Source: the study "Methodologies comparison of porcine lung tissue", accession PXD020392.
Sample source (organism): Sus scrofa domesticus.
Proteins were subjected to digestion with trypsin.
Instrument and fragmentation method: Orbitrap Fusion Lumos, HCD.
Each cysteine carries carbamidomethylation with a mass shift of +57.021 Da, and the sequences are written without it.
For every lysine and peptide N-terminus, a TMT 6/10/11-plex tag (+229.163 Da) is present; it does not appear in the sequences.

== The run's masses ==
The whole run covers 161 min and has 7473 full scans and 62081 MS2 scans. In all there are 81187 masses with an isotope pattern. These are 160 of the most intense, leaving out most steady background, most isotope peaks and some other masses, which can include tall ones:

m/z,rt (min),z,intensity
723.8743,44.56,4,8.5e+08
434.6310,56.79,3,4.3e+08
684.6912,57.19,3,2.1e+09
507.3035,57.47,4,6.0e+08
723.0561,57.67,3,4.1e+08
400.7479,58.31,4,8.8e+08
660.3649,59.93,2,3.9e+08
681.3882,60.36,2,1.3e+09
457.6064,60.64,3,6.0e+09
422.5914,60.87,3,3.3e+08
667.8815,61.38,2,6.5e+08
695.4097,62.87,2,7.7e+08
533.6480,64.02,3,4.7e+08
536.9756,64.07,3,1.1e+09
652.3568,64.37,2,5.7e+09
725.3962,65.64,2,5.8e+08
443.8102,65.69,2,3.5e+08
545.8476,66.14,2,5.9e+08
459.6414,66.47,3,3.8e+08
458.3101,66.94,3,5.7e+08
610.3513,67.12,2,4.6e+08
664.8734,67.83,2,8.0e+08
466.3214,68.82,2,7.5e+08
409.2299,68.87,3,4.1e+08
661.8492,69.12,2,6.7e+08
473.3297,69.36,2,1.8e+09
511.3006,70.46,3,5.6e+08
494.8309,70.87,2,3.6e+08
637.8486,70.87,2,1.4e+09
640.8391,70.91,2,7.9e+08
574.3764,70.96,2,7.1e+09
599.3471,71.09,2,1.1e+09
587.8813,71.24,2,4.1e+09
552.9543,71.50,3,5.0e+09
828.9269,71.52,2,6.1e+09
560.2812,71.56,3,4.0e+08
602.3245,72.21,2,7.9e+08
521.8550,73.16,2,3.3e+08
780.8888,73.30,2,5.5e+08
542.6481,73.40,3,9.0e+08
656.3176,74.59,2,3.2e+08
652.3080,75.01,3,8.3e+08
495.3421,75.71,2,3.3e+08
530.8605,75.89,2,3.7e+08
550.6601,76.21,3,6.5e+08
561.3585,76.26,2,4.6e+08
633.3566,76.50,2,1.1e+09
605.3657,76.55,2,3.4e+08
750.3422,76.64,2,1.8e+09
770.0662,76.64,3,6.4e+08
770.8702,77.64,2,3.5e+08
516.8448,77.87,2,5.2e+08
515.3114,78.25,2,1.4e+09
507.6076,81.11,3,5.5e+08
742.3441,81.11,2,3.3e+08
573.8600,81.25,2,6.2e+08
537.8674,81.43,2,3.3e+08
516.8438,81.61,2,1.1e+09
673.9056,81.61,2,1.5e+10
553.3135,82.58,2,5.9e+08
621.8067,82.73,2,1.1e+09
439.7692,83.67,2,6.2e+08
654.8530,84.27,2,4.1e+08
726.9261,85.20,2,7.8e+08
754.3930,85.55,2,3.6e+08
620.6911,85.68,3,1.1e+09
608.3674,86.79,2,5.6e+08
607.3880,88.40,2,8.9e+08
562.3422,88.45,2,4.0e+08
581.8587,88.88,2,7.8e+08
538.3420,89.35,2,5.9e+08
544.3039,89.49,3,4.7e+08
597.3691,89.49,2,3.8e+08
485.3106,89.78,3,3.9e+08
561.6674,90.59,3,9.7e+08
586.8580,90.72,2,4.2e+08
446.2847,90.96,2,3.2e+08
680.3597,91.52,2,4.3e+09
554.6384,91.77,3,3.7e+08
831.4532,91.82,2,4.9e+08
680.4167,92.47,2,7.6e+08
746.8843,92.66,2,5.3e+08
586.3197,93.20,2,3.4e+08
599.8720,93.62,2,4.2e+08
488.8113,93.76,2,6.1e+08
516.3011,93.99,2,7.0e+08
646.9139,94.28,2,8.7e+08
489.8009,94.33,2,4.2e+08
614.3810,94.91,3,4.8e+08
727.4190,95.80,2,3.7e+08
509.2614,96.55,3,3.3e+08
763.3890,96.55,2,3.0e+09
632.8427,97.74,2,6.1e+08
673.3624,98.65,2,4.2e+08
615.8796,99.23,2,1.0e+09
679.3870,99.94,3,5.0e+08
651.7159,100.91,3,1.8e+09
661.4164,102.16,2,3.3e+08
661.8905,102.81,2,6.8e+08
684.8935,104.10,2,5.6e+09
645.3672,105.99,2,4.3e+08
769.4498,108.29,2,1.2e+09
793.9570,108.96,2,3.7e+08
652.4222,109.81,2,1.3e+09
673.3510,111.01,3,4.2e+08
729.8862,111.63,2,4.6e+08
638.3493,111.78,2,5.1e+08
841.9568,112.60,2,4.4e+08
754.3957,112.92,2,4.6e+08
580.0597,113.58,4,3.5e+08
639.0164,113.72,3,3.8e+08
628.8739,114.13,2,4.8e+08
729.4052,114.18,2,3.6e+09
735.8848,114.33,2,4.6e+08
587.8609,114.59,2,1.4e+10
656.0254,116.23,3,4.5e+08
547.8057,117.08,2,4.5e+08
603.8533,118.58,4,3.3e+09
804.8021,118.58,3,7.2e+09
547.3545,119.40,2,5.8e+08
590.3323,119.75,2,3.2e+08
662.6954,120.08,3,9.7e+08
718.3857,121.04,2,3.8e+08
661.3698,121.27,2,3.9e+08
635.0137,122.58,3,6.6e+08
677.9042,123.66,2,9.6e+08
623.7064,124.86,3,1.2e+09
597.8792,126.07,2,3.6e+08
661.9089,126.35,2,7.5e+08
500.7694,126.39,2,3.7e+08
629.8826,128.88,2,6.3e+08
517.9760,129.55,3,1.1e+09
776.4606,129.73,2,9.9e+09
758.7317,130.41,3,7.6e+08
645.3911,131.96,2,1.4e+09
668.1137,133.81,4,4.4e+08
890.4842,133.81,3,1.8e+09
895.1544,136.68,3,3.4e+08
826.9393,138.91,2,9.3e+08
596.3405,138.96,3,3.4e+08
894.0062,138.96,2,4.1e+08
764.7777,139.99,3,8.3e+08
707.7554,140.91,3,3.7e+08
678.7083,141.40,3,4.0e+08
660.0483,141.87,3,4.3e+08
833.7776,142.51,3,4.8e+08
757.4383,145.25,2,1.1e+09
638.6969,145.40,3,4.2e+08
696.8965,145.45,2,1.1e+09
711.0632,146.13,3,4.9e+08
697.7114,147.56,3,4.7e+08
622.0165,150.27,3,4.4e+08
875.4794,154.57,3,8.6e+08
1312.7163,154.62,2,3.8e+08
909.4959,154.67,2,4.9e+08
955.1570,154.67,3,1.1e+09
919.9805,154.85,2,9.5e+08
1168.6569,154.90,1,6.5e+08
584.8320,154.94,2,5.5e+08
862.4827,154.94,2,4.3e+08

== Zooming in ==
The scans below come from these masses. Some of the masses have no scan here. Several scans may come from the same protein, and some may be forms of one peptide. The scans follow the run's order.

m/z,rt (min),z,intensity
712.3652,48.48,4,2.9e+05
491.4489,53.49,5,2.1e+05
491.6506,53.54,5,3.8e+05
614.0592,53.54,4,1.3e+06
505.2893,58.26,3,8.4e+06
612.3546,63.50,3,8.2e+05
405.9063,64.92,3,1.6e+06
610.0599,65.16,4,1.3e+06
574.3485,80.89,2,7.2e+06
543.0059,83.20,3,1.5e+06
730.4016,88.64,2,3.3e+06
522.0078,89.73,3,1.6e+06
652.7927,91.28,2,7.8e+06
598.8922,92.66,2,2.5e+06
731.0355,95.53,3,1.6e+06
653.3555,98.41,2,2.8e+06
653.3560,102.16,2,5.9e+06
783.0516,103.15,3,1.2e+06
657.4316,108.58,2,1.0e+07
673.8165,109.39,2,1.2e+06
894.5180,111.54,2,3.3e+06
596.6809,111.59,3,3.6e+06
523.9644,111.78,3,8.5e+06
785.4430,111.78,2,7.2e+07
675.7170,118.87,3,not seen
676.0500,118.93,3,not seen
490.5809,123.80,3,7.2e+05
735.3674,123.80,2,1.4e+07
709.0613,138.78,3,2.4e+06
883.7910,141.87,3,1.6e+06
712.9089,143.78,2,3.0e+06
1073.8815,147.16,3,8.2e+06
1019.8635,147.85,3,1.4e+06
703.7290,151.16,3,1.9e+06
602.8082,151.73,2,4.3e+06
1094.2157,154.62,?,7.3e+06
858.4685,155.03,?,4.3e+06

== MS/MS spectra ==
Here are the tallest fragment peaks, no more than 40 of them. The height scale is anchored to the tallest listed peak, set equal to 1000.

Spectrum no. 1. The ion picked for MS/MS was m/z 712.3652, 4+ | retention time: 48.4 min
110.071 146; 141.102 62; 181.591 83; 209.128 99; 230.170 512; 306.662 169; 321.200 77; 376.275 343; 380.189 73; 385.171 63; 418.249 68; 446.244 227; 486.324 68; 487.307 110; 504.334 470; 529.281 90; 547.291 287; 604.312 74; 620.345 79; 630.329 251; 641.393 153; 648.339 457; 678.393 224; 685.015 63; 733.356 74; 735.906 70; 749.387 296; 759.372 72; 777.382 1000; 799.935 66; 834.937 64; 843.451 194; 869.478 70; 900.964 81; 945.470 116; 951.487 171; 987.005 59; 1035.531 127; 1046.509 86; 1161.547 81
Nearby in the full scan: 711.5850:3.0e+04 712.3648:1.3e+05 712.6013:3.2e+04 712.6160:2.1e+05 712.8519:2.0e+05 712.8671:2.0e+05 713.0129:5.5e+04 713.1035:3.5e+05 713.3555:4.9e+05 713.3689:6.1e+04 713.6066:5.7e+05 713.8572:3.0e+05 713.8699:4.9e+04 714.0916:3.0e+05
What each peak is:
  376.28 y1 +K
  504.33 y2 +Q
  641.39 y3 +H
  321.20 y3²⁺
  869.48 y5 +NN
  678.39 y7²⁺ +KE
  735.91 y8²⁺ +D
  799.94 y9²⁺ +Q
  843.45 y10²⁺ +S
  900.96 y11²⁺ +D
  951.49 y12²⁺ +T
  987.01 y13²⁺ +A
  1035.53 y14²⁺ +P
  446.24 b2 +SE
  547.29 b3 +T
  648.34 b4 +T
  777.38 b5 +E
  945.47 b7 +PA
  1161.55 b9 +TD
  486.32 y2-H2O
  487.31 y2-NH3
  834.94 y10-NH3²⁺
  529.28 b3-H2O
  630.33 b4-H2O
  759.37 b5-H2O
  418.25 a2
  620.35 a4
  749.39 a5
  385.17 internal PATD
  110.07 immonium H
  230.17 cleaved tag
ID: SETTEPATDSQDKENNHQK
How sure: 99%

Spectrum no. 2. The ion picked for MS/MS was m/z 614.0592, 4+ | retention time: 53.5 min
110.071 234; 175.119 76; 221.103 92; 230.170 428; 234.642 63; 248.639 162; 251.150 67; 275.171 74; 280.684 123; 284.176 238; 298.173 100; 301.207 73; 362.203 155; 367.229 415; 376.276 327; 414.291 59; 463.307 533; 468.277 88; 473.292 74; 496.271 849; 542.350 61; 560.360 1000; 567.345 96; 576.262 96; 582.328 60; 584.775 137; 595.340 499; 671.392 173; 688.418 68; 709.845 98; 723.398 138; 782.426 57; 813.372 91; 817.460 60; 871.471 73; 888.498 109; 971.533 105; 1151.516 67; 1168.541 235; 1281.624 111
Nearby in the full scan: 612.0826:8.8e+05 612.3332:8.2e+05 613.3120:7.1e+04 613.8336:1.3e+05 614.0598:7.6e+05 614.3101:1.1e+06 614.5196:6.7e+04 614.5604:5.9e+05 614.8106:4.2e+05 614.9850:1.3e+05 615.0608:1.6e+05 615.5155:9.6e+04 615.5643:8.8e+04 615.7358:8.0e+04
What each peak is:
  376.28 y1 +K
  463.31 y2 +S
  560.36 y3 +P
  280.68 y3²⁺
  688.42 y4 +Q
  817.46 y5 +E
  888.50 y6 +A
  367.23 b1 +H
  496.27 b2 +E
  248.64 b2²⁺
  595.34 b3 +V
  298.17 b3²⁺
  723.40 b4 +Q
  362.20 b4²⁺
  1168.54 b8
  584.78 b8²⁺
  1281.62 b9 +I
  709.85 b10²⁺ +H
  542.35 y3-H2O
  671.39 y4-NH3
  871.47 y6-NH3
  971.53 y7-CH4SO
  1151.52 b8-NH3
  576.26 b8-NH3²⁺
  468.28 a2
  567.35 a3
  251.15 internal IH
  110.07 immonium H
  230.17 cleaved tag
ID: HEVQSNEDIHM[+15.9949]AEQPSK
How sure: 99%

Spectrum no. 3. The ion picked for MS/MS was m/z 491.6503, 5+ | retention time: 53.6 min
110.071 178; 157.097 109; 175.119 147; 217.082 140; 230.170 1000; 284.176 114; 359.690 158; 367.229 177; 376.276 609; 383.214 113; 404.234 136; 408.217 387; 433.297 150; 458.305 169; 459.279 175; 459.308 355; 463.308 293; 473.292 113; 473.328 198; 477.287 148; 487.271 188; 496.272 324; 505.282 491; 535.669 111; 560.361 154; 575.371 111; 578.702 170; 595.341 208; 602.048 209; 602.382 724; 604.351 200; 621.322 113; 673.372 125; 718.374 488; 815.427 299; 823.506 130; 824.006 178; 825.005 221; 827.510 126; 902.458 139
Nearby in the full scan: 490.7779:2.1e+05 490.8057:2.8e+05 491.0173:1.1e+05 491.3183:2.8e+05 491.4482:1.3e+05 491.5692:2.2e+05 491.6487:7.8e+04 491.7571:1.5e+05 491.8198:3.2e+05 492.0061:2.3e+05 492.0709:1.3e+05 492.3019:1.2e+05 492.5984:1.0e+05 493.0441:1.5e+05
What each peak is:
  376.28 y1 +K
  463.31 y2 +S
  560.36 y3 +P
  367.23 b1 +H
  496.27 b2 +E
  595.34 b3 +V
  110.07 immonium H
  230.17 cleaved tag
ID: HEVQSNEDIHM[+15.9949]AEQPSK selected as M+1
How sure: 55%

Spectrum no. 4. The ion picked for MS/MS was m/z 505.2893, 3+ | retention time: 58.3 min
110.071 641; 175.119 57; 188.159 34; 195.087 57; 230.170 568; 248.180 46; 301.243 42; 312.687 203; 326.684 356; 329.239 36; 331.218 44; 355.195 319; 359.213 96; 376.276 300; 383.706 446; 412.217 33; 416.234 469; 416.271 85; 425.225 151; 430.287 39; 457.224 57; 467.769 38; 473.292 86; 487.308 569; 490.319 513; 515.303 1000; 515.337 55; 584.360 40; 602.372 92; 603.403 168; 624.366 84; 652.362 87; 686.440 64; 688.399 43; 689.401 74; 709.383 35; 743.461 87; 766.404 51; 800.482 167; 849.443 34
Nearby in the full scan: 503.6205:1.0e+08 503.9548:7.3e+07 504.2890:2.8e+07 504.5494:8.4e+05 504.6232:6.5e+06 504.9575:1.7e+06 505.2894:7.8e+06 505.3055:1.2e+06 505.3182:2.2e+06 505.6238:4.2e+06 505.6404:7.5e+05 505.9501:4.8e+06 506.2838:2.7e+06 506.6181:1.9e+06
What each peak is:
  175.12 y1 +R
  688.40 y6
  329.24 b1 +V
  416.27 b2 +S
  515.34 b3 +V
  602.37 b4 +S
  584.36 b4-H2O
  301.24 a1
  110.07 immonium H
  230.17 cleaved tag
ID: VSVSHSPTTLTR
How sure: 90%
Probably co-isolated: EGVHGGM[+15.9949]INK [z=3] - y1 376.28, b2 416.23, y2 490.32, b3 515.30, y3 603.40, b4 652.36, b5 709.38, b6 766.40

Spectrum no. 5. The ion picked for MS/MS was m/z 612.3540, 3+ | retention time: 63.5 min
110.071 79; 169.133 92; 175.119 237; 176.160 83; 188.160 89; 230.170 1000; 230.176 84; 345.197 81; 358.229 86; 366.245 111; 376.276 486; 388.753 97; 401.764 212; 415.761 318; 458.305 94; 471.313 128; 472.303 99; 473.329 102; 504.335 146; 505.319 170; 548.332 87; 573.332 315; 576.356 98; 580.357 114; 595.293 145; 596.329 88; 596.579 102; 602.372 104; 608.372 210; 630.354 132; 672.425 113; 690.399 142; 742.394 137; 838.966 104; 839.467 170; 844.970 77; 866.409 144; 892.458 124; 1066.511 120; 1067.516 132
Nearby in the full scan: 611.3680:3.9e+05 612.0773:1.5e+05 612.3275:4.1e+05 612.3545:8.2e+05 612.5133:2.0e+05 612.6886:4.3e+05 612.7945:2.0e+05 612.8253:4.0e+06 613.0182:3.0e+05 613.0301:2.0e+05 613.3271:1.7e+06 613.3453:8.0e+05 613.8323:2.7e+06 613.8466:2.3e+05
What each peak is:
  376.28 y1 +K
  505.32 y2 +E
  576.36 y3 +A
  690.40 y4 +N
  892.46 y6 +SD
  415.76 b3²⁺ +KNE
  472.30 b4²⁺ +L
  573.33 b6²⁺ +SD
  630.35 b7²⁺ +N
  230.17 cleaved tag
ID: KNELSDNAEK
How sure: 99%

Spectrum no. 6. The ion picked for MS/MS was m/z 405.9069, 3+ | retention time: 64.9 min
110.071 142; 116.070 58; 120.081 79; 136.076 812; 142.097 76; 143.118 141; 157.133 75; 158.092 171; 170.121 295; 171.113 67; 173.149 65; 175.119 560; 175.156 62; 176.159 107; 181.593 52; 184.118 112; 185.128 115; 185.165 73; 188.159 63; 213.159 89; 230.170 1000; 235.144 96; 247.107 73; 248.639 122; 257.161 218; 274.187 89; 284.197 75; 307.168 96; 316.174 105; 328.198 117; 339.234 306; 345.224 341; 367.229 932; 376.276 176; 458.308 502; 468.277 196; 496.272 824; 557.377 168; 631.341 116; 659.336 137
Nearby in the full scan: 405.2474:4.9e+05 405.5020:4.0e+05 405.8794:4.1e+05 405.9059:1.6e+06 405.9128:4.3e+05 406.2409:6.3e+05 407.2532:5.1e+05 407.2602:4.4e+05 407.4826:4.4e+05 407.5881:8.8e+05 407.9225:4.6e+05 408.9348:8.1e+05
What each peak is:
  175.12 y1 +R
  274.19 y2 +V
  345.22 y3 +A
  458.31 y4 +L
  557.38 y5 +V
  367.23 b1 +H
  184.12 b1²⁺
  496.27 b2 +E
  248.64 b2²⁺
  659.34 b3 +Y
  158.09 y1-NH3
  257.16 y2-NH3
  328.20 y3-NH3
  339.23 a1
  468.28 a2
  631.34 a3
  143.12 internal AV-CO
  157.13 internal LA-CO
  171.11 internal AV
  185.13 internal LA
  185.17 internal VL-CO
  213.16 internal VL
  284.20 internal VLA
  110.07 immonium H
  136.08 immonium Y
  230.17 cleaved tag
ID: HEYVLAVR
How sure: 99%

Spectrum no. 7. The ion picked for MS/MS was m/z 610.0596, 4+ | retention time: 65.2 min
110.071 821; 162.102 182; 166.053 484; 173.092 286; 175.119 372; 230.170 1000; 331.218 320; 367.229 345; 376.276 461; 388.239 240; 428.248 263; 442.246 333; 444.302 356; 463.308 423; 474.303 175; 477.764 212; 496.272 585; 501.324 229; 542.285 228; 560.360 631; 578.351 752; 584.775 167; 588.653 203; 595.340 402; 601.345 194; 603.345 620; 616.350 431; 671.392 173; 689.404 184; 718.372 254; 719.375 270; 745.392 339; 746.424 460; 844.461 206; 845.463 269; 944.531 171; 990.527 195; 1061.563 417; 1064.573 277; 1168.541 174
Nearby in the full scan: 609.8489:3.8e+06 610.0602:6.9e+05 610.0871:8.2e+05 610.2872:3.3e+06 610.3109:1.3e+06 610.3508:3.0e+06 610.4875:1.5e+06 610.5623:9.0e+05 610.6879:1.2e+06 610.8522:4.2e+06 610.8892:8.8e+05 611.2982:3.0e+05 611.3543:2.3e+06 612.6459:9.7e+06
Relative to scan 2, this peptide measures about 16.00 Da lighter. Shared peaks include scan 2's b1, b2, b3, b8, b8²⁺, y1, y2 and y3.
What each peak is:
  376.28 y1 +K
  463.31 y2 +S
  560.36 y3 +P
  367.23 b1 +H
  496.27 b2 +E
  595.34 b3 +V
  1168.54 b8
  584.78 b8²⁺
  671.39 y4-NH3
  110.07 immonium H
  230.17 cleaved tag
ID: HEVQSNEDIHMAEQPSK
How sure: 90%

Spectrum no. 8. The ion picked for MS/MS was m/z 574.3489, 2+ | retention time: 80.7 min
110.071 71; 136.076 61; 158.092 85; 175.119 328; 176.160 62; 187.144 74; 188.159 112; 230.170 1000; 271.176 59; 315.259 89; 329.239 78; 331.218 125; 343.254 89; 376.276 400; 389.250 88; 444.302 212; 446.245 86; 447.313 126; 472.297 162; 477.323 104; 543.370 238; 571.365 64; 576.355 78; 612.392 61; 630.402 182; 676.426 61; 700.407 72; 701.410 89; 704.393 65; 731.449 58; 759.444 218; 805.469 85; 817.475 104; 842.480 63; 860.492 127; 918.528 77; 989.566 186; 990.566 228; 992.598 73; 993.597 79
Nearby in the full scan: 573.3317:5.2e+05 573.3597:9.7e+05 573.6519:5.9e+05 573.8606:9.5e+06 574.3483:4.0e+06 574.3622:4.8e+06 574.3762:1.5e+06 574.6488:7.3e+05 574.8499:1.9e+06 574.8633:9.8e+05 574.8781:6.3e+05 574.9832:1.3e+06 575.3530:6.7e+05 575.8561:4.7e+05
What each peak is:
  175.12 y1 +R
  389.25 y3 +TI
  704.39 y6 +VSE
  817.48 y7 +L
  331.22 b1 +T
  444.30 b2 +L
  543.37 b3 +V
  630.40 b4 +S
  759.44 b5 +E
  860.49 b6 +T
  158.09 y1-NH3
  271.18 y2-NH3
  612.39 b4-H2O
  842.48 b6-H2O
  731.45 a5
  230.17 cleaved tag
ID: TLVSETIR
How sure: 99%

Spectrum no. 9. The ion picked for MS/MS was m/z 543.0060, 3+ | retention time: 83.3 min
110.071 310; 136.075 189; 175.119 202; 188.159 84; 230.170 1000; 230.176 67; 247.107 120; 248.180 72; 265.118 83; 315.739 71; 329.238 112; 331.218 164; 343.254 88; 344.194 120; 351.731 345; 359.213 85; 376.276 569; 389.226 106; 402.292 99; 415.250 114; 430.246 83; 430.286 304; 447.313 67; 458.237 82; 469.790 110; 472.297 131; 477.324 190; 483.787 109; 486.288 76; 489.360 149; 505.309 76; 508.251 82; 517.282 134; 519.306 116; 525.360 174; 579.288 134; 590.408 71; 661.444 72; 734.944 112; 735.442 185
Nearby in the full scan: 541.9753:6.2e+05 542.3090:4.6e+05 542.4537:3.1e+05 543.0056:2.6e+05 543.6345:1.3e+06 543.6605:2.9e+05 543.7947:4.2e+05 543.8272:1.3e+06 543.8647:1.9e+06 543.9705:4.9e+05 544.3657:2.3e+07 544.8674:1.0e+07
What each peak is:
  376.28 y1 +K
  477.32 y2 +T
  590.41 y3 +L
  661.44 y4 +A
  351.73 b2²⁺ +KD
  483.79 b4²⁺ +YT
  519.31 b5²⁺ +A
  136.08 immonium Y
  230.17 cleaved tag
ID: KDYTALTK
How sure: 99%

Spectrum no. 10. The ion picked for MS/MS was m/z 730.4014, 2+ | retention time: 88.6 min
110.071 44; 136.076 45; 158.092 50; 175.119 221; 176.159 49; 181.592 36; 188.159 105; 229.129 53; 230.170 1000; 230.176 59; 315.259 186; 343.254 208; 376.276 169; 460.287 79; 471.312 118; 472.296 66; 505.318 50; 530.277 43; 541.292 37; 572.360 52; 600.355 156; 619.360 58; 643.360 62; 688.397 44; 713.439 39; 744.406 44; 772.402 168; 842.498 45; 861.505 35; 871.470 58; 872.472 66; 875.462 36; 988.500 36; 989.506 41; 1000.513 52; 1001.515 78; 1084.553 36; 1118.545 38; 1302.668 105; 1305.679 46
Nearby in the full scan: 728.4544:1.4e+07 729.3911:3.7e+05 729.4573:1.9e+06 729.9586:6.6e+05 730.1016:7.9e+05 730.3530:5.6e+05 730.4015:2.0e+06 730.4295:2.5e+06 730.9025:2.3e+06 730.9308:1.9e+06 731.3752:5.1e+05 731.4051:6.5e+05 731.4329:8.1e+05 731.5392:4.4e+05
What each peak is:
  175.12 y1 +R
  460.29 y4 +TIA
  688.40 y6 +VE
  988.50 y9 +NGE
  343.25 b1 +L
  472.30 b2 +E
  643.36 b4 +NG
  772.40 b5 +E
  871.47 b6 +V
  1000.51 b7 +E
  158.09 y1-NH3
  229.13 y2-NH3
  315.26 a1
  744.41 a5
  230.17 cleaved tag
  989.51 y9 iso1
ID: LENGEVETIAR
How sure: 99%

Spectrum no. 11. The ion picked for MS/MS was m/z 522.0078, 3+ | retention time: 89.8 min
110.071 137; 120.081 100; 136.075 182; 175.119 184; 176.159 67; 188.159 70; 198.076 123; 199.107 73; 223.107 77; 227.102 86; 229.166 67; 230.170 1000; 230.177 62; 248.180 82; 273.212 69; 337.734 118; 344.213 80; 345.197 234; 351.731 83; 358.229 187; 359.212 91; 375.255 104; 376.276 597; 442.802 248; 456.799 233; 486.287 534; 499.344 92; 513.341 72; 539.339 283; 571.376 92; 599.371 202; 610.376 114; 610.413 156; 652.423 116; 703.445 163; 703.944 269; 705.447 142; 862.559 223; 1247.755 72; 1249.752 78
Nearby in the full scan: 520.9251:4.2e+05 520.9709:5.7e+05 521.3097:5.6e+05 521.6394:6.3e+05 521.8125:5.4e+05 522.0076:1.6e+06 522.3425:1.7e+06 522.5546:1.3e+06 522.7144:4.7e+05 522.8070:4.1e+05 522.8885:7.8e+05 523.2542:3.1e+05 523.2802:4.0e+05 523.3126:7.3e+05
What each peak is:
  376.28 y1 +K
  539.34 y2 +Y
  652.42 y3 +I
  862.56 y5 +PL
  610.41 y6²⁺ +K
  345.20 b1 +D
  351.73 b2²⁺ +K
  456.80 b4²⁺ +PL
  513.34 b5²⁺ +I
  136.08 immonium Y
  230.17 cleaved tag
ID: DKPLIYK
How sure: 99%

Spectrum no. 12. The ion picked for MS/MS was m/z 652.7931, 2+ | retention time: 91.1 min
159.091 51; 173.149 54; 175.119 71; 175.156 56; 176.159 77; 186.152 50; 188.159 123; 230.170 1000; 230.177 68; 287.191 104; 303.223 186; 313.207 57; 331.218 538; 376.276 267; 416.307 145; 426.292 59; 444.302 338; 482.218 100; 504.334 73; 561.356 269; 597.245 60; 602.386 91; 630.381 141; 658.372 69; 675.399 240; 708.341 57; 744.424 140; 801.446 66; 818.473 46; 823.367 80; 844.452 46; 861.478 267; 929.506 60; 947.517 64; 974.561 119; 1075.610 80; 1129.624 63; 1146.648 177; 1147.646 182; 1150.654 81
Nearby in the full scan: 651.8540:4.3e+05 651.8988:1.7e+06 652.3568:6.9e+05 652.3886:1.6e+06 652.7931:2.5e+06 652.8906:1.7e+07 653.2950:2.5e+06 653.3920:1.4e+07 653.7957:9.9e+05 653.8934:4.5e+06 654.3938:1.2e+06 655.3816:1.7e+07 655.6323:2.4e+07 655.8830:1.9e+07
What each peak is:
  175.12 y1 +R
  482.22 y3 +CF
  597.25 y4 +D
  708.34 b4
  823.37 b5 +D
  331.22 a1
  230.17 cleaved tag
ID: EFSDDCFR
How sure: 90%

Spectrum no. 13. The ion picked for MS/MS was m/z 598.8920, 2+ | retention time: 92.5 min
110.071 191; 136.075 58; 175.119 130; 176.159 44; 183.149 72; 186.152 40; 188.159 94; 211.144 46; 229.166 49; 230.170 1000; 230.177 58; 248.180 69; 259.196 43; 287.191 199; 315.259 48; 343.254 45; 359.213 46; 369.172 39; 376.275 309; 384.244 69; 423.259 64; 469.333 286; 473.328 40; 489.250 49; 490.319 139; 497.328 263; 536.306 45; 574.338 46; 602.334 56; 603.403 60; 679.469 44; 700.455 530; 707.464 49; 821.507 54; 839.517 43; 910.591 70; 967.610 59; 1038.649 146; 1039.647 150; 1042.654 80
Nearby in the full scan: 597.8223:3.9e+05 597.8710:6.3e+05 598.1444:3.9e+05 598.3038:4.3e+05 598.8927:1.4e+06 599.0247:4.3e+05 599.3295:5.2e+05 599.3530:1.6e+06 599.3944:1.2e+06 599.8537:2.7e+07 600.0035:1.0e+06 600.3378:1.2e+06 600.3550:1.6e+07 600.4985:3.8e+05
What each peak is:
  376.28 y1 +K
  490.32 y2 +N
  603.40 y3 +L
  700.46 y4 +P
  910.59 y6 +PL
  287.19 b1 +G
  384.24 b2 +P
  497.33 b3 +L
  707.46 b5 +PL
  821.51 b6 +N
  259.20 a1
  469.33 a3
  679.47 a5
  183.15 internal PL-CO
  211.14 internal PL
  230.17 cleaved tag
ID: GPLPLNK
How sure: 99%

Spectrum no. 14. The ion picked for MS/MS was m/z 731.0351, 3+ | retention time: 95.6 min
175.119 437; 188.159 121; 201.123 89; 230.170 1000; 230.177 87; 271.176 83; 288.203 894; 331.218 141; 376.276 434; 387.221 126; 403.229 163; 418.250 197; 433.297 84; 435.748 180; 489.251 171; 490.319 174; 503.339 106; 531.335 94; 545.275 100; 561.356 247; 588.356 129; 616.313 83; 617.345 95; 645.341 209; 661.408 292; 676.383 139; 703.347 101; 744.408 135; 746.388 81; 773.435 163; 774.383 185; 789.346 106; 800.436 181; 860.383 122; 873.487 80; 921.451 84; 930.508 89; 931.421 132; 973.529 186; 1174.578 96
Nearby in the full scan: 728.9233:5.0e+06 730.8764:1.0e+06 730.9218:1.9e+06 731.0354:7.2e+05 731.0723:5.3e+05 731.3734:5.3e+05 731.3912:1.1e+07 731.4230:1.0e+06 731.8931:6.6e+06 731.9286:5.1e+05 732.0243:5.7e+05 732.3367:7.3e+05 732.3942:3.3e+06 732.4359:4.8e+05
What each peak is:
  376.28 y1 +K
  433.30 y2 +G
  490.32 y3 +G
  561.36 y4 +A
  676.38 y5 +D
  773.44 y6 +P
  387.22 y6²⁺
  435.75 y7²⁺ +P
  616.31 b3 +QEE
  703.35 b4 +S
  774.38 b5 +A
  921.45 b6 +F
  746.39 a5
  230.17 cleaved tag
ID: QEESAFESPSPPDAGGK
How sure: 99%
Probably co-isolated: SGDGVVTVDDLR [z=2] - y1 175.12, y2 288.20, y3 403.23, b3 489.25, b5 645.34, b6 744.41, y9 973.53, b10 1174.58

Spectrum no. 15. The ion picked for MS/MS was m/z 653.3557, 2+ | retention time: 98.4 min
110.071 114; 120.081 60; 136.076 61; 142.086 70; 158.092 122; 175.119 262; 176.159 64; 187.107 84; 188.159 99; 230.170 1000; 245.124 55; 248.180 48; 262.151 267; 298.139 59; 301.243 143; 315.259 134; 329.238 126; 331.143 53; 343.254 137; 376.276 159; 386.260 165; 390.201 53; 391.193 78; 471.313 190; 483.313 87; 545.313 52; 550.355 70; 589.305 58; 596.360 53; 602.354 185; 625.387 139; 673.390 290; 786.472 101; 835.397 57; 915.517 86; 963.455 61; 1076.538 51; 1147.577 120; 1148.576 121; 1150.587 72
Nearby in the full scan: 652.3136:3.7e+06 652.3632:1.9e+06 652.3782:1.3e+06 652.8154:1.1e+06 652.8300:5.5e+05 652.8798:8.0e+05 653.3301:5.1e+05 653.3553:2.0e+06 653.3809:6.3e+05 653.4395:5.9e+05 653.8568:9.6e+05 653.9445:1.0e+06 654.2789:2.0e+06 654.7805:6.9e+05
What each peak is:
  175.12 y1 +R
  262.15 y2 +S
  391.19 y3 +E
  835.40 y7
  963.46 y8 +Q
  343.25 b1 +L
  471.31 b2 +Q
  602.35 b3 +M
  673.39 b4 +A
  786.47 b5 +I
  915.52 b6 +E
  158.09 y1-NH3
  245.12 y2-NH3
  315.26 a1
  331.14 internal QMA
  230.17 cleaved tag
ID: LQMAIEESR
How sure: 75%
Alternative assignments: LQMALEESR, probability 20%
The I/L forms fit the peaks equally well.

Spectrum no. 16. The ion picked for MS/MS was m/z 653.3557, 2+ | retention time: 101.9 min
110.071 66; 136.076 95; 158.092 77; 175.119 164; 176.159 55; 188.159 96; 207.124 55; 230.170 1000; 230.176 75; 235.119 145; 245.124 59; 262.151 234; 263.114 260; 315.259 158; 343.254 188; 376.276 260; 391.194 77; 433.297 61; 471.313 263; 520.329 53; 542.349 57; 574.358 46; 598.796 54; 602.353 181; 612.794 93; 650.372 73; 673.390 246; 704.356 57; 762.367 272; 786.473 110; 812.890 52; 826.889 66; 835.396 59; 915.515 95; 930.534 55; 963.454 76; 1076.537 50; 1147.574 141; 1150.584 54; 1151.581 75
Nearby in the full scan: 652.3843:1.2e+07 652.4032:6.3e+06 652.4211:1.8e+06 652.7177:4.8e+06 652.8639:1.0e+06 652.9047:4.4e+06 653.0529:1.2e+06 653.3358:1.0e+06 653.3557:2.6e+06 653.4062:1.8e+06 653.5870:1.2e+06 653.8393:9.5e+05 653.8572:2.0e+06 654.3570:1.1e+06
What each peak is:
  175.12 y1 +R
  262.15 y2 +S
  391.19 y3 +E
  704.36 y6 +AIE
  835.40 y7 +M
  963.45 y8 +Q
  343.25 b1 +L
  471.31 b2 +Q
  602.35 b3 +M
  673.39 b4 +A
  786.47 b5 +I
  915.52 b6 +E
  158.09 y1-NH3
  245.12 y2-NH3
  315.26 a1
  574.36 a3
  230.17 cleaved tag
ID: LQMAIEESR
How sure: 75%
Alternative assignments: LQMALEESR, probability 20%
The I/L forms fit the peaks equally well.

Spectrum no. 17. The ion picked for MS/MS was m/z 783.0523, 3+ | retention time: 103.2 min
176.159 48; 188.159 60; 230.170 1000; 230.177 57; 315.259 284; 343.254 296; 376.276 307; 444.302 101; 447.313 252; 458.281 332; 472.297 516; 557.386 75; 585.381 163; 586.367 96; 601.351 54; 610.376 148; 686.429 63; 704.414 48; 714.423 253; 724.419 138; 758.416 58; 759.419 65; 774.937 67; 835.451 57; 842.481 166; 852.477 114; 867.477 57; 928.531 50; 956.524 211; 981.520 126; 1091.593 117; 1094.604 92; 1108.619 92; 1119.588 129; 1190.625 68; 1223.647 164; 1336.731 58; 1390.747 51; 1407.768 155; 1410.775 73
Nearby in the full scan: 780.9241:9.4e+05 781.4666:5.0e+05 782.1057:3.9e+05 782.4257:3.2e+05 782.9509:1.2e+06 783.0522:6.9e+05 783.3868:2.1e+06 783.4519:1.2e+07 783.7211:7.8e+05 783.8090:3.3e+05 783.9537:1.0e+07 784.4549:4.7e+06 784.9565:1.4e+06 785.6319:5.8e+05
What each peak is:
  586.37 y6
  758.42 y8 +GD
  601.35 b4
  759.42 b6 +TG
  230.17 cleaved tag
ID: GVSQTGTPVCEEDGDAGLGIR
How sure: 60%
Probably co-isolated: IEIEQNYAK [z=2] - y1 376.28, y2 447.31, b2 472.30, b3 585.38, y3 610.38, b4 714.42, y4 724.42, b5 842.48, y5 852.48, b6 956.52, y6 981.52, y7 1094.60, b7 1119.59, b8 1190.63, y8 1223.65

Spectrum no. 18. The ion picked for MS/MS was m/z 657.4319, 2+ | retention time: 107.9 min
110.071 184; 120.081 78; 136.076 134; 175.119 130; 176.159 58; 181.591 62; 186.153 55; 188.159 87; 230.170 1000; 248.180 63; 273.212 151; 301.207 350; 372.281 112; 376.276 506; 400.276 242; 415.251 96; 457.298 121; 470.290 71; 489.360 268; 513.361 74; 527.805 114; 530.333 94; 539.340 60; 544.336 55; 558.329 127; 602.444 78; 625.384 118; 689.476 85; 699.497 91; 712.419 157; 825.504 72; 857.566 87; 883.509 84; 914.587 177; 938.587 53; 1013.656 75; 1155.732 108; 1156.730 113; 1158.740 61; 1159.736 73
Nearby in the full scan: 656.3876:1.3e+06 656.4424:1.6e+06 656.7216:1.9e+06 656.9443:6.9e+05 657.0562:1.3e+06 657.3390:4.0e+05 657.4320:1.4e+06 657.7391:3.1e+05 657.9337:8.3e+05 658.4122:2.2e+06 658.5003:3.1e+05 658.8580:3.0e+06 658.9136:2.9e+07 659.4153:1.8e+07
What each peak is:
  376.28 y1 +K
  489.36 y2 +L
  602.44 y3 +I
  689.48 y4 +S
  857.57 y6 +PA
  914.59 y7 +G
  1013.66 y8 +V
  301.21 b1 +A
  400.28 b2 +V
  457.30 b3 +G
  625.38 b5 +PA
  712.42 b6 +S
  825.50 b7 +I
  938.59 b8 +L
  273.21 a1
  372.28 a2
  230.17 cleaved tag
ID: AVGPASILK
How sure: 99%

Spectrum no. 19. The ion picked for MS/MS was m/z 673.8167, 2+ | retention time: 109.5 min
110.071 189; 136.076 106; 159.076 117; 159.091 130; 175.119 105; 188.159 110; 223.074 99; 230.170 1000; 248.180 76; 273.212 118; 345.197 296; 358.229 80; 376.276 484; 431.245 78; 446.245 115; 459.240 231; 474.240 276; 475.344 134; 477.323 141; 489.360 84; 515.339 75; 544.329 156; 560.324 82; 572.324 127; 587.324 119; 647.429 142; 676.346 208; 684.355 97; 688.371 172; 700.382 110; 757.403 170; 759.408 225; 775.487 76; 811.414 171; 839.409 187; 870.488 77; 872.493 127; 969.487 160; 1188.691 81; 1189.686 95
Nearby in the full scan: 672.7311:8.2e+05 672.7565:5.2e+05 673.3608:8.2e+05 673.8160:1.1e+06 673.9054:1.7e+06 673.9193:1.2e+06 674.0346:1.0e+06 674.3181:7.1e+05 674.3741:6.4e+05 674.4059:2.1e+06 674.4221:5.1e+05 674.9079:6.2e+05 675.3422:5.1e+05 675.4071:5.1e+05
What each peak is:
  223.07 y2 +GM[+15.9949]
  676.35 b6
  839.41 b7 +Y
  159.08 y2-CH4SO
  273.21 a1
  811.41 a7
  136.08 immonium Y
  159.09 immonium W
  230.17 cleaved tag
ID: ASSSGGYWVGM[+15.9949]
How sure: 50%

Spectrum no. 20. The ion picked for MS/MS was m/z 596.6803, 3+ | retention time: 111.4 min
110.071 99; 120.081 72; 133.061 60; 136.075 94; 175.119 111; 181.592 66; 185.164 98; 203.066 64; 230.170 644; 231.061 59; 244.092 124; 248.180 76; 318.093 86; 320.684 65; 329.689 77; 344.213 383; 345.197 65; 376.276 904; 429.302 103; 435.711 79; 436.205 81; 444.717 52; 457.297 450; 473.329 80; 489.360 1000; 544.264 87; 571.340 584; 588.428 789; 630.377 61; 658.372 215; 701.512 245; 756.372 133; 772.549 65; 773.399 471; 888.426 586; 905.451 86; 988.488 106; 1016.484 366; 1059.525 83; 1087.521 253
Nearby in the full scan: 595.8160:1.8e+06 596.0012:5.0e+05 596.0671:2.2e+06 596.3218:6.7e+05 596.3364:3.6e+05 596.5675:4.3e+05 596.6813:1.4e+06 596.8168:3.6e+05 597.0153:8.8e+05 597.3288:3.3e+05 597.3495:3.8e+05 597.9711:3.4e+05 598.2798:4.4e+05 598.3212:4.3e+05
What each peak is:
  376.28 y1 +K
  489.36 y2 +L
  588.43 y3 +V
  701.51 y4 +I
  772.55 y5 +A
  344.21 b1 +N
  457.30 b2 +L
  571.34 b3 +N
  658.37 b4 +S
  773.40 b5 +D
  888.43 b6 +D
  1016.48 b7 +Q
  1087.52 b8 +A
  756.37 b5-NH3
  429.30 a2
  630.38 a4
  988.49 a7
  1059.53 a8
  203.07 internal SD
  231.06 internal DD
  244.09 internal DQ
  318.09 internal SDD
  230.17 cleaved tag
ID: NLNSDDQAIVLK
How sure: 99%

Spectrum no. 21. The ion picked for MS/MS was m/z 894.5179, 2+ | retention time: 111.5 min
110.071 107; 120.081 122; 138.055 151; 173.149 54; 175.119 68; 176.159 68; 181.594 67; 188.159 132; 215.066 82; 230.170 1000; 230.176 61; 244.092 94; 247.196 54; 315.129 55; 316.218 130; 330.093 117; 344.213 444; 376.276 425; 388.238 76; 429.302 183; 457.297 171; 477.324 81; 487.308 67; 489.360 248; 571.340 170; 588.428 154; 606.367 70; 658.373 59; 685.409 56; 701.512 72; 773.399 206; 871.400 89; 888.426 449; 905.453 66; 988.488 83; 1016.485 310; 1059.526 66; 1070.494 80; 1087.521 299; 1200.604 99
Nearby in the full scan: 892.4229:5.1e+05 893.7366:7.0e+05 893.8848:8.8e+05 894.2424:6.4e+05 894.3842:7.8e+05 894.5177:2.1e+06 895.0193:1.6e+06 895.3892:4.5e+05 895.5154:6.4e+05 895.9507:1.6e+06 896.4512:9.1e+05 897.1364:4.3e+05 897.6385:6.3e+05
The same neutral mass as scan 20, in a different charge state and at about the same time. The peaks in common include that scan's b5, b6, b7, b8, y1, y2, y3 and y4.
What each peak is:
  376.28 y1 +K
  489.36 y2 +L
  588.43 y3 +V
  701.51 y4 +I
  344.21 b1 +N
  457.30 b2 +L
  571.34 b3 +N
  658.37 b4 +S
  773.40 b5 +D
  888.43 b6 +D
  1016.49 b7 +Q
  1087.52 b8 +A
  1200.60 b9 +I
  871.40 b6-NH3
  1070.49 b8-NH3
  316.22 a1
  429.30 a2
  988.49 a7
  1059.53 a8
  244.09 internal DQ
  315.13 internal DQA
  230.17 cleaved tag
ID: NLNSDDQAIVLK
How sure: 99%

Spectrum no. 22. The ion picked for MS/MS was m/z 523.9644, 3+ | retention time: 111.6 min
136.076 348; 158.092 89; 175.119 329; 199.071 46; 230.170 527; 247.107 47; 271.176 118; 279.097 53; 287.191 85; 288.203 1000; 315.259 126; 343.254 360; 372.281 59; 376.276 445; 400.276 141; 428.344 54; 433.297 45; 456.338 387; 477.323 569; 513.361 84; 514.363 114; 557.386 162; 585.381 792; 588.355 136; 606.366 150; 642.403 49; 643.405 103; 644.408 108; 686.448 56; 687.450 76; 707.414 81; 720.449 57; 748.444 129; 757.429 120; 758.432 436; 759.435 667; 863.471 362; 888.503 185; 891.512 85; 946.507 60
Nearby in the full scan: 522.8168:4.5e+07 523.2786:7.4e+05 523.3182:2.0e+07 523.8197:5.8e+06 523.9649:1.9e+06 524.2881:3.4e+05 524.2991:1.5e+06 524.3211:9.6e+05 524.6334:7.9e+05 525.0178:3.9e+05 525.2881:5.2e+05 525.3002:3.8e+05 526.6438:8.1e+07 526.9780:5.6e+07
What each peak is:
  376.28 y1 +K
  477.32 y2 +T
  606.37 y3 +E
  707.41 y4 +T
  343.25 b1 +L
  456.34 b2 +L
  585.38 b3 +E
  748.44 b4 +Y
  863.47 b5 +D
  588.36 y3-H2O
  946.51 b6-H2O
  315.26 a1
  428.34 a2
  557.39 a3
  720.45 a4
  279.10 internal YD
  136.08 immonium Y
  230.17 cleaved tag
ID: LLEYDTETK
How sure: 99%

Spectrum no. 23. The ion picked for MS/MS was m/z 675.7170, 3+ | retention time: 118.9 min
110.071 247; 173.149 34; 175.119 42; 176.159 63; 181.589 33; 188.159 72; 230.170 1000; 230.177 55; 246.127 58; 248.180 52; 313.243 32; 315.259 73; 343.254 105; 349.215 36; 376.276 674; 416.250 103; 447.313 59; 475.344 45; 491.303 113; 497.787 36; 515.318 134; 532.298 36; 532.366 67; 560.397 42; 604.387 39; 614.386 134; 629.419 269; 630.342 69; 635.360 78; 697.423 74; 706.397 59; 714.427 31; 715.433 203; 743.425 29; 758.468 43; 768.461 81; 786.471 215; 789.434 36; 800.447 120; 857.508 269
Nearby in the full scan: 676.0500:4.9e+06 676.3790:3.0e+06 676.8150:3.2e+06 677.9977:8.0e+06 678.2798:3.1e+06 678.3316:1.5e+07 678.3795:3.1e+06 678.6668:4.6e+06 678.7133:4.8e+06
What each peak is:
  376.28 y1 +K
  475.34 y2 +V
  532.37 y3 +G
  629.42 y4 +P
  758.47 y5 +E
  416.25 b1 +W
  515.32 b2 +V
  614.39 b3 +V
  715.43 b4 +T
  786.47 b5 +A
  857.51 b6 +A
  497.79 b7²⁺ +H
  697.42 b4-H2O
  768.46 b5-H2O
  110.07 immonium H
  230.17 cleaved tag
ID: WVVTAAHCIEPGVK
How sure: 99%

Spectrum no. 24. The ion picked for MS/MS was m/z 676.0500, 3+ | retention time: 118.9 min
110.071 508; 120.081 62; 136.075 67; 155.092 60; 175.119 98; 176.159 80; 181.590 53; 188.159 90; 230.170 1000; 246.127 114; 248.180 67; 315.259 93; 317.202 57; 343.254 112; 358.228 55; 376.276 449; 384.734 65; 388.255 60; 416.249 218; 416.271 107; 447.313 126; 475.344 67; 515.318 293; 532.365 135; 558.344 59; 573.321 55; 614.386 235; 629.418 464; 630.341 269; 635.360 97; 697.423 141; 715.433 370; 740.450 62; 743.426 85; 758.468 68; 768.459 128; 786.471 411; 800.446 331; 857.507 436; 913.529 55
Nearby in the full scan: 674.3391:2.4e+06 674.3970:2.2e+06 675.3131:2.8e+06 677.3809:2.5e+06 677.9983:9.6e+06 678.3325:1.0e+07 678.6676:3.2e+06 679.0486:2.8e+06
What each peak is:
  376.28 y1 +K
  475.34 y2 +V
  532.37 y3 +G
  629.42 y4 +P
  758.47 y5 +E
  416.25 b1 +W
  515.32 b2 +V
  614.39 b3 +V
  715.43 b4 +T
  786.47 b5 +A
  857.51 b6 +A
  740.45 y5-H2O
  697.42 b4-H2O
  768.46 b5-H2O
  388.26 a1
  110.07 immonium H
  230.17 cleaved tag
ID: WVVTAAHCIEPGVK selected as M+1
How sure: 99%

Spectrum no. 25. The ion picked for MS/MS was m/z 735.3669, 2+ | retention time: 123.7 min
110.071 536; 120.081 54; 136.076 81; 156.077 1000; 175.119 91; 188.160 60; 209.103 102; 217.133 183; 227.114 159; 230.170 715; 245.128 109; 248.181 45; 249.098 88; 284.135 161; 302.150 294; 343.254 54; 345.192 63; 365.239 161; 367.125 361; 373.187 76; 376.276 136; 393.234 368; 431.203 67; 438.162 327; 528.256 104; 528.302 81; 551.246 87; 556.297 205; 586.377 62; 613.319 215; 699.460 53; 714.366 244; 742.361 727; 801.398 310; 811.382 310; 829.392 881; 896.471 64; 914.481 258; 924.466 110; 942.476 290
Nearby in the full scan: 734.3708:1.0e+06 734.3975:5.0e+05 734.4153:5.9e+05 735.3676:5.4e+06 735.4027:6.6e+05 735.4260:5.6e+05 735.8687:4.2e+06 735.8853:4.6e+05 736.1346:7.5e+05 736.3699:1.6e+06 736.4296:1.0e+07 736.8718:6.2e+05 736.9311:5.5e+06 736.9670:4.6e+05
What each peak is:
  156.08 y1 +H
  227.11 y2 +A
  284.14 y3 +G
  431.20 y4 +F
  528.26 y5 +P
  393.23 b1 +Y
  556.30 b2 +Y
  613.32 b3 +G
  742.36 b4 +E
  829.39 b5 +S
  942.48 b6 +L
  209.10 y2-H2O
  811.38 b5-H2O
  924.47 b6-H2O
  365.24 a1
  528.30 a2
  714.37 a4
  801.40 a5
  914.48 a6
  217.13 internal PF-CO
  245.13 internal PF
  302.15 internal PFG
  373.19 internal PFGA
  110.07 immonium H
  120.08 immonium F
  136.08 immonium Y
  230.17 cleaved tag
ID: YYGESLPFGAH
How sure: 99%

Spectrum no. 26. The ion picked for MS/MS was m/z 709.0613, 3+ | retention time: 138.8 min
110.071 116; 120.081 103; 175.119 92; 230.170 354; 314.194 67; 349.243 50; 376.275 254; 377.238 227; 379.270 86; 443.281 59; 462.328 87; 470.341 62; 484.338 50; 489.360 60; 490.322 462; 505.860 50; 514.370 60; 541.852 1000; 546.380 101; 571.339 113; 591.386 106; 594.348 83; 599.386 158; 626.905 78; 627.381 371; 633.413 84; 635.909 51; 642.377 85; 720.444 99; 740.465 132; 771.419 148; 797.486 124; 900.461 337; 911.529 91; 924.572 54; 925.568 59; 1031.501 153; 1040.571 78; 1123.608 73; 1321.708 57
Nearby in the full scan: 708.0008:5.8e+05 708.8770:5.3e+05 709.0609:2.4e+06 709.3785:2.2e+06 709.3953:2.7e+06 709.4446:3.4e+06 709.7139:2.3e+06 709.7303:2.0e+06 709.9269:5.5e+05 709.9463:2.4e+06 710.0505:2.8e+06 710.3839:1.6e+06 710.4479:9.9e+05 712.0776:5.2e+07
What each peak is:
  175.12 y1 +R
  514.37 y4 +LIL
  797.49 y7 +GPE
  911.53 y8 +N
  1040.57 y9 +E
  377.24 b1 +F
  490.32 b2 +L
  627.38 b3 +H
  314.19 b3²⁺
  740.47 b4 +I
  1123.61 y10-CH4SO
  1321.71 y12-CH4SO
  349.24 a1
  462.33 a2
  599.39 a3
  110.07 immonium H
  120.08 immonium F
  230.17 cleaved tag
ID: FLHIPTM[+15.9949]ENGPELILR
How sure: 99%
Probably co-isolated: NVQAEEMVEFSSGLK [z=3] - y1 376.28, b2 443.28, y2 489.36, y3 546.38, b3 571.34, y4 633.41, b4 642.38, y5 720.44, b5 771.42, b6 900.46, b7 1031.50

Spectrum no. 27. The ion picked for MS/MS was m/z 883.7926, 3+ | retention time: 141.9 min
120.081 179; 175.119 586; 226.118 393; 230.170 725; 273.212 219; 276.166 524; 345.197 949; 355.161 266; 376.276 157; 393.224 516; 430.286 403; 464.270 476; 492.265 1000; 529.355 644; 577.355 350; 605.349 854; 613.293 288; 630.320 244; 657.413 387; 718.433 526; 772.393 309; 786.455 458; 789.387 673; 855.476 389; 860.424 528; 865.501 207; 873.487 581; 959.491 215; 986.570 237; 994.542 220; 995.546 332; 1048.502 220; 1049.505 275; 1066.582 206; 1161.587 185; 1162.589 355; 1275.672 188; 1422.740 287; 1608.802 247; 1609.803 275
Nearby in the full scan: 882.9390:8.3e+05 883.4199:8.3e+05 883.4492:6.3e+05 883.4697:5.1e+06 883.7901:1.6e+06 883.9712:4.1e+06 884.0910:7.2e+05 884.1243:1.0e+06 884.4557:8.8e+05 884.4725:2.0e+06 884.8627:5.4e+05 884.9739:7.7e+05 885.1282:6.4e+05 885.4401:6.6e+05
What each peak is:
  175.12 y1 +R
  393.22 y3 +AF
  789.39 y7
  860.42 y8 +A
  959.49 y9 +V
  430.29 b2 +SL
  529.36 b3 +V
  657.41 b4 +Q
  786.46 b5 +E
  873.49 b6 +S
  986.57 b7 +L
  855.48 b6-H2O
  120.08 immonium F
  230.17 cleaved tag
ID: SLVQESLSTNSSDLVAPSPDAFR
How sure: 99%

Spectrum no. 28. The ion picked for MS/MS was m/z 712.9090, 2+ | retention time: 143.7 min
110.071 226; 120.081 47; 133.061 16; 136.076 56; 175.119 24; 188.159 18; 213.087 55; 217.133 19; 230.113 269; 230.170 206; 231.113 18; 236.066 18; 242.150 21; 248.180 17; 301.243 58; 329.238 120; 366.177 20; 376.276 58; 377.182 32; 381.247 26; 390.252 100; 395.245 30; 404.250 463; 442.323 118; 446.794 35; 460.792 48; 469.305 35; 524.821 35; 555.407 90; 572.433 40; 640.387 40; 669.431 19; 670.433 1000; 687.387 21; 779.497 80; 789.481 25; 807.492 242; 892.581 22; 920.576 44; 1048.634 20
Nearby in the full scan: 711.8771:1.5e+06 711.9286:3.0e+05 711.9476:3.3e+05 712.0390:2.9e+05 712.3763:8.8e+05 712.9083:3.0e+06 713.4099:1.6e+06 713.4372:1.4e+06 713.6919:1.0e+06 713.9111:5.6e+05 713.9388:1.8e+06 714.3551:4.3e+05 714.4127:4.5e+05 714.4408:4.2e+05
What each peak is:
  133.06 y1 +N
  230.11 y2 +P
  377.18 y3 +F
  329.24 b1 +V
  442.32 b2 +L
  555.41 b3 +L
  670.43 b4 +D
  807.49 b5 +H
  404.25 b5²⁺
  920.58 b6 +L
  460.79 b6²⁺
  1048.63 b7 +Q
  524.82 b7²⁺
  213.09 y2-NH3
  789.48 b5-H2O
  395.25 b5-H2O²⁺
  301.24 a1
  779.50 a5
  892.58 a6
  242.15 internal LQ
  366.18 internal LDH
  110.07 immonium H
  120.08 immonium F
  230.17 cleaved tag
ID: VLLDHLQFPN
How sure: 99%

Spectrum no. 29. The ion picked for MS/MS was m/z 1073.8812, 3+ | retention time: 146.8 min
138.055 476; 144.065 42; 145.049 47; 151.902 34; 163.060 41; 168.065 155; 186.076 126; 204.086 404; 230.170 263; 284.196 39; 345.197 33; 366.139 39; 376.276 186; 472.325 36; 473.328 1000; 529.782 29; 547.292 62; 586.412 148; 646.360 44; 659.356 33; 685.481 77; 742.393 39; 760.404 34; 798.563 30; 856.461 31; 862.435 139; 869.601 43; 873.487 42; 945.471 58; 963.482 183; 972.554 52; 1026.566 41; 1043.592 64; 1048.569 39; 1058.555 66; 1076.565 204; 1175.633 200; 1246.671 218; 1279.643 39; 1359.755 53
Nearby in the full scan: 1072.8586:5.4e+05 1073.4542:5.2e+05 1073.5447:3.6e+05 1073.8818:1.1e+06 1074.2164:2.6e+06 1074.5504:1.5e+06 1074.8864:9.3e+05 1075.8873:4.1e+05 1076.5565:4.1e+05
What each peak is: none
ID: unknown

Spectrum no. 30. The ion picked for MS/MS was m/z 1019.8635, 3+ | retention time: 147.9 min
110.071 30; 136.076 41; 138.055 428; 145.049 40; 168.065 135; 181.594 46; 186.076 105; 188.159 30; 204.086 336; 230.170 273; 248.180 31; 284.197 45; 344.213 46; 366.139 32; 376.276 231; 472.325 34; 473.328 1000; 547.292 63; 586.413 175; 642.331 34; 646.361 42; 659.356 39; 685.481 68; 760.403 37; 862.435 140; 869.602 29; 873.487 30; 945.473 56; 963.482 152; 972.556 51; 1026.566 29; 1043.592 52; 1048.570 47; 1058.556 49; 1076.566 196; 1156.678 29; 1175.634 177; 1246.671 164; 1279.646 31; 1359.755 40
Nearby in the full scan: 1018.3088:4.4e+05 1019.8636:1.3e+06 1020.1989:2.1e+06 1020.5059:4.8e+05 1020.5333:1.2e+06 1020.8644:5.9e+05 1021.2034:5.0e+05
What each peak is: none
ID: none found

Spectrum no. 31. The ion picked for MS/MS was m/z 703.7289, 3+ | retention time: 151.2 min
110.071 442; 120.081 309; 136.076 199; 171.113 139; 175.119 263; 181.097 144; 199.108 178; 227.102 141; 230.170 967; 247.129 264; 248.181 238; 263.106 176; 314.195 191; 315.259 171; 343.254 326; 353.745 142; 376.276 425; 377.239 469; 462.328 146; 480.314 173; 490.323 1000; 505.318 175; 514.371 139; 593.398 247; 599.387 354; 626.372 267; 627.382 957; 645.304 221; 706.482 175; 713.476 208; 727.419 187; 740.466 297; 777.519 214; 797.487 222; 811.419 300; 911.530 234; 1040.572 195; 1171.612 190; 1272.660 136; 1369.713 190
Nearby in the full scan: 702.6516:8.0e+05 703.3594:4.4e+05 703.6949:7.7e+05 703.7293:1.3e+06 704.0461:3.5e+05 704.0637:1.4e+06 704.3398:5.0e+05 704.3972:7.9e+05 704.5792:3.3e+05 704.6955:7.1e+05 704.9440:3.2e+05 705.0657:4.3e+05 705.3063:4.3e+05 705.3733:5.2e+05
Relative to scan 26, the neutral mass is about 16.00 Da lighter. The peaks in common include that scan's b3, b3²⁺, b4, y1, y4, y7, y8 and y9.
What each peak is:
  175.12 y1 +R
  514.37 y4 +LIL
  797.49 y7 +GPE
  911.53 y8 +N
  1040.57 y9 +E
  1171.61 y10 +M
  1272.66 y11 +T
  377.24 b1 +F
  490.32 b2 +L
  627.38 b3 +H
  314.20 b3²⁺
  740.47 b4 +I
  1369.71 b10
  462.33 a2
  599.39 a3
  171.11 internal PT-CO
  181.10 internal PT-H2O
  199.11 internal PT
  227.10 internal PE
  110.07 immonium H
  120.08 immonium F
  230.17 cleaved tag
ID: FLHIPTMENGPELILR
How sure: 99%

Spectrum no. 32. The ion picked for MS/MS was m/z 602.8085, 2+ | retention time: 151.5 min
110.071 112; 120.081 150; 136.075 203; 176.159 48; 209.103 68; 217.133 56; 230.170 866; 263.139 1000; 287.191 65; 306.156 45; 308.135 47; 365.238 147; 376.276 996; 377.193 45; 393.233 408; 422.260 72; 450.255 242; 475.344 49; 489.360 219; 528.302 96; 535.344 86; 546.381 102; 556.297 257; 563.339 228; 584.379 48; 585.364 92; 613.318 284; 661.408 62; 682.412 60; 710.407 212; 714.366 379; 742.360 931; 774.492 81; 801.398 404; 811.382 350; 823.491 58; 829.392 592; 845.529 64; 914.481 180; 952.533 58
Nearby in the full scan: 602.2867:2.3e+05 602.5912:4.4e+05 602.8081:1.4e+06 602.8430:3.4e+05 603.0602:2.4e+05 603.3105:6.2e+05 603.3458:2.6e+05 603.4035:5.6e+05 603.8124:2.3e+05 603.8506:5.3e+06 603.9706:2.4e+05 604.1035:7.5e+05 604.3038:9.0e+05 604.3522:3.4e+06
Against scan 25, this peptide measures about 265.12 Da lighter. Recurring here: that scan's b1, b2, b3, b4 and b5. Moved by the same mass: scan 25's y5 to 263.14 (y2 here).
What each peak is:
  263.14 y2 +PF
  393.23 b1 +Y
  556.30 b2 +Y
  613.32 b3 +G
  742.36 b4 +E
  829.39 b5 +S
  811.38 b5-H2O
  365.24 a1
  528.30 a2
  714.37 a4
  801.40 a5
  120.08 immonium F
  136.08 immonium Y
  230.17 cleaved tag
ID: YYGESLPF
How sure: 99%

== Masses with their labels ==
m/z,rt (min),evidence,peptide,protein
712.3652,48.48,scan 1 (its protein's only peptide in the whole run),SETTEPATDSQDKENNHQK,Telomere-associated protein RIF1 (A0A8D1CJA8) (rests on one peptide)
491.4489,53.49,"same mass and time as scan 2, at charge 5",HEVQSNEDIHM[+15.9949]AEQPSK,TP53BP1
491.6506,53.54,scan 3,HEVQSNEDIHM[+15.9949]AEQPSK selected as M+1 (uncertain),"TP53BP1, if the peptide is right"
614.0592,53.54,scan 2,HEVQSNEDIHM[+15.9949]AEQPSK,TP53BP1
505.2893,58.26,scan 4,VSVSHSPTTLTR,F9
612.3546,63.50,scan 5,KNELSDNAEK,ATRX
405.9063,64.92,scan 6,HEYVLAVR,ATRX
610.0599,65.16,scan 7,HEVQSNEDIHMAEQPSK,TP53BP1
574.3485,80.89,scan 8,TLVSETIR,BCAT2
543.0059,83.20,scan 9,KDYTALTK,ATRX
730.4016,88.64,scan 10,LENGEVETIAR,APMAP
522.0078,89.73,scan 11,DKPLIYK,ATRX
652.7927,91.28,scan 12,EFSDDCFR,PRCP
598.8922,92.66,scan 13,GPLPLNK,TP53BP1
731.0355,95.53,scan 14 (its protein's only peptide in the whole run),QEESAFESPSPPDAGGK,Protrudin (A0A8D0W9U5) (rests on one peptide)
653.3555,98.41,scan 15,LQMAIEESR (I or L uncertain),EPN1
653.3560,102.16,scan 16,LQMAIEESR (I or L uncertain),EPN1
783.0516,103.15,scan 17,GVSQTGTPVCEEDGDAGLGIR (uncertain),"TP53BP1, if the peptide is right"
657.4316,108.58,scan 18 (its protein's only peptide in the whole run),AVGPASILK,ZRANB2 (rests on one peptide)
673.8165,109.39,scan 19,ASSSGGYWVGM[+15.9949] (only a guess),"APMAP, if the peptide is right"
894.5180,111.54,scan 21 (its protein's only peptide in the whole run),NLNSDDQAIVLK,RIPOR1 (rests on one peptide)
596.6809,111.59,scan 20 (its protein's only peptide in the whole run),NLNSDDQAIVLK,RIPOR1 (rests on one peptide)
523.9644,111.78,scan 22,LLEYDTETK,APMAP
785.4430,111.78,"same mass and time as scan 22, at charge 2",LLEYDTETK,APMAP
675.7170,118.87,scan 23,WVVTAAHCIEPGVK,F9
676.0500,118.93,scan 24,WVVTAAHCIEPGVK selected as M+1,F9
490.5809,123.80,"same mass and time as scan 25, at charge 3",YYGESLPFGAH,PRCP
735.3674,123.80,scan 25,YYGESLPFGAH,PRCP
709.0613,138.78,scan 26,FLHIPTM[+15.9949]ENGPELILR,BCAT2
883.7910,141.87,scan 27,SLVQESLSTNSSDLVAPSPDAFR,TP53BP1
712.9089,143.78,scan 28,VLLDHLQFPN,APMAP
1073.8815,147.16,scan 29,not assigned,-
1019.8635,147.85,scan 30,not assigned,-
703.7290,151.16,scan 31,FLHIPTMENGPELILR,BCAT2
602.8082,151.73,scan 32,YYGESLPF,PRCP
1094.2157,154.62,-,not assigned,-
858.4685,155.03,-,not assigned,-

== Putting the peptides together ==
- Scans 2, 7, 13 and 27: 3 peptides of TP53-binding protein 1 (TP53BP1, A0A0B8RZZ3). These scans cover residues 219-235, 349-371 and 1714-1720 of its 1966 residues. Scans 3 and 17 may belong here too.
- Scans 4, 23 and 24: 2 peptides of Coagulation factor IX (F9, P16293). These scans cover residues 136-147 and 217-230 of its 409 residues.
- Scans 5, 6, 9 and 11: 4 peptides of Transcriptional regulator ATRX (ATRX, F1RPI9). These scans cover residues 1056-1065, 1811-1818, 1824-1831 and 2060-2066 of its 2486 residues.
- Scans 8, 26 and 31: 2 peptides of Branched-chain-amino-acid aminotransferase, mitochondrial (BCAT2, A0A8D1P2D0). These scans cover residues 71-78 and 562-577 of its 598 residues.
- Scans 10, 22 and 28: 3 peptides of Adipocyte plasma membrane-associated protein (APMAP, A0A287A6K7). These scans cover residues 330-340, 445-453 and 457-466 of its 622 residues. Scan 19 may belong here too.
- Scans 12, 25 and 32: 3 peptides of Lysosomal Pro-X carboxypeptidase (PRCP, A0A8D1L2P1). These scans cover residues 120-130 and 386-393 of its 511 residues.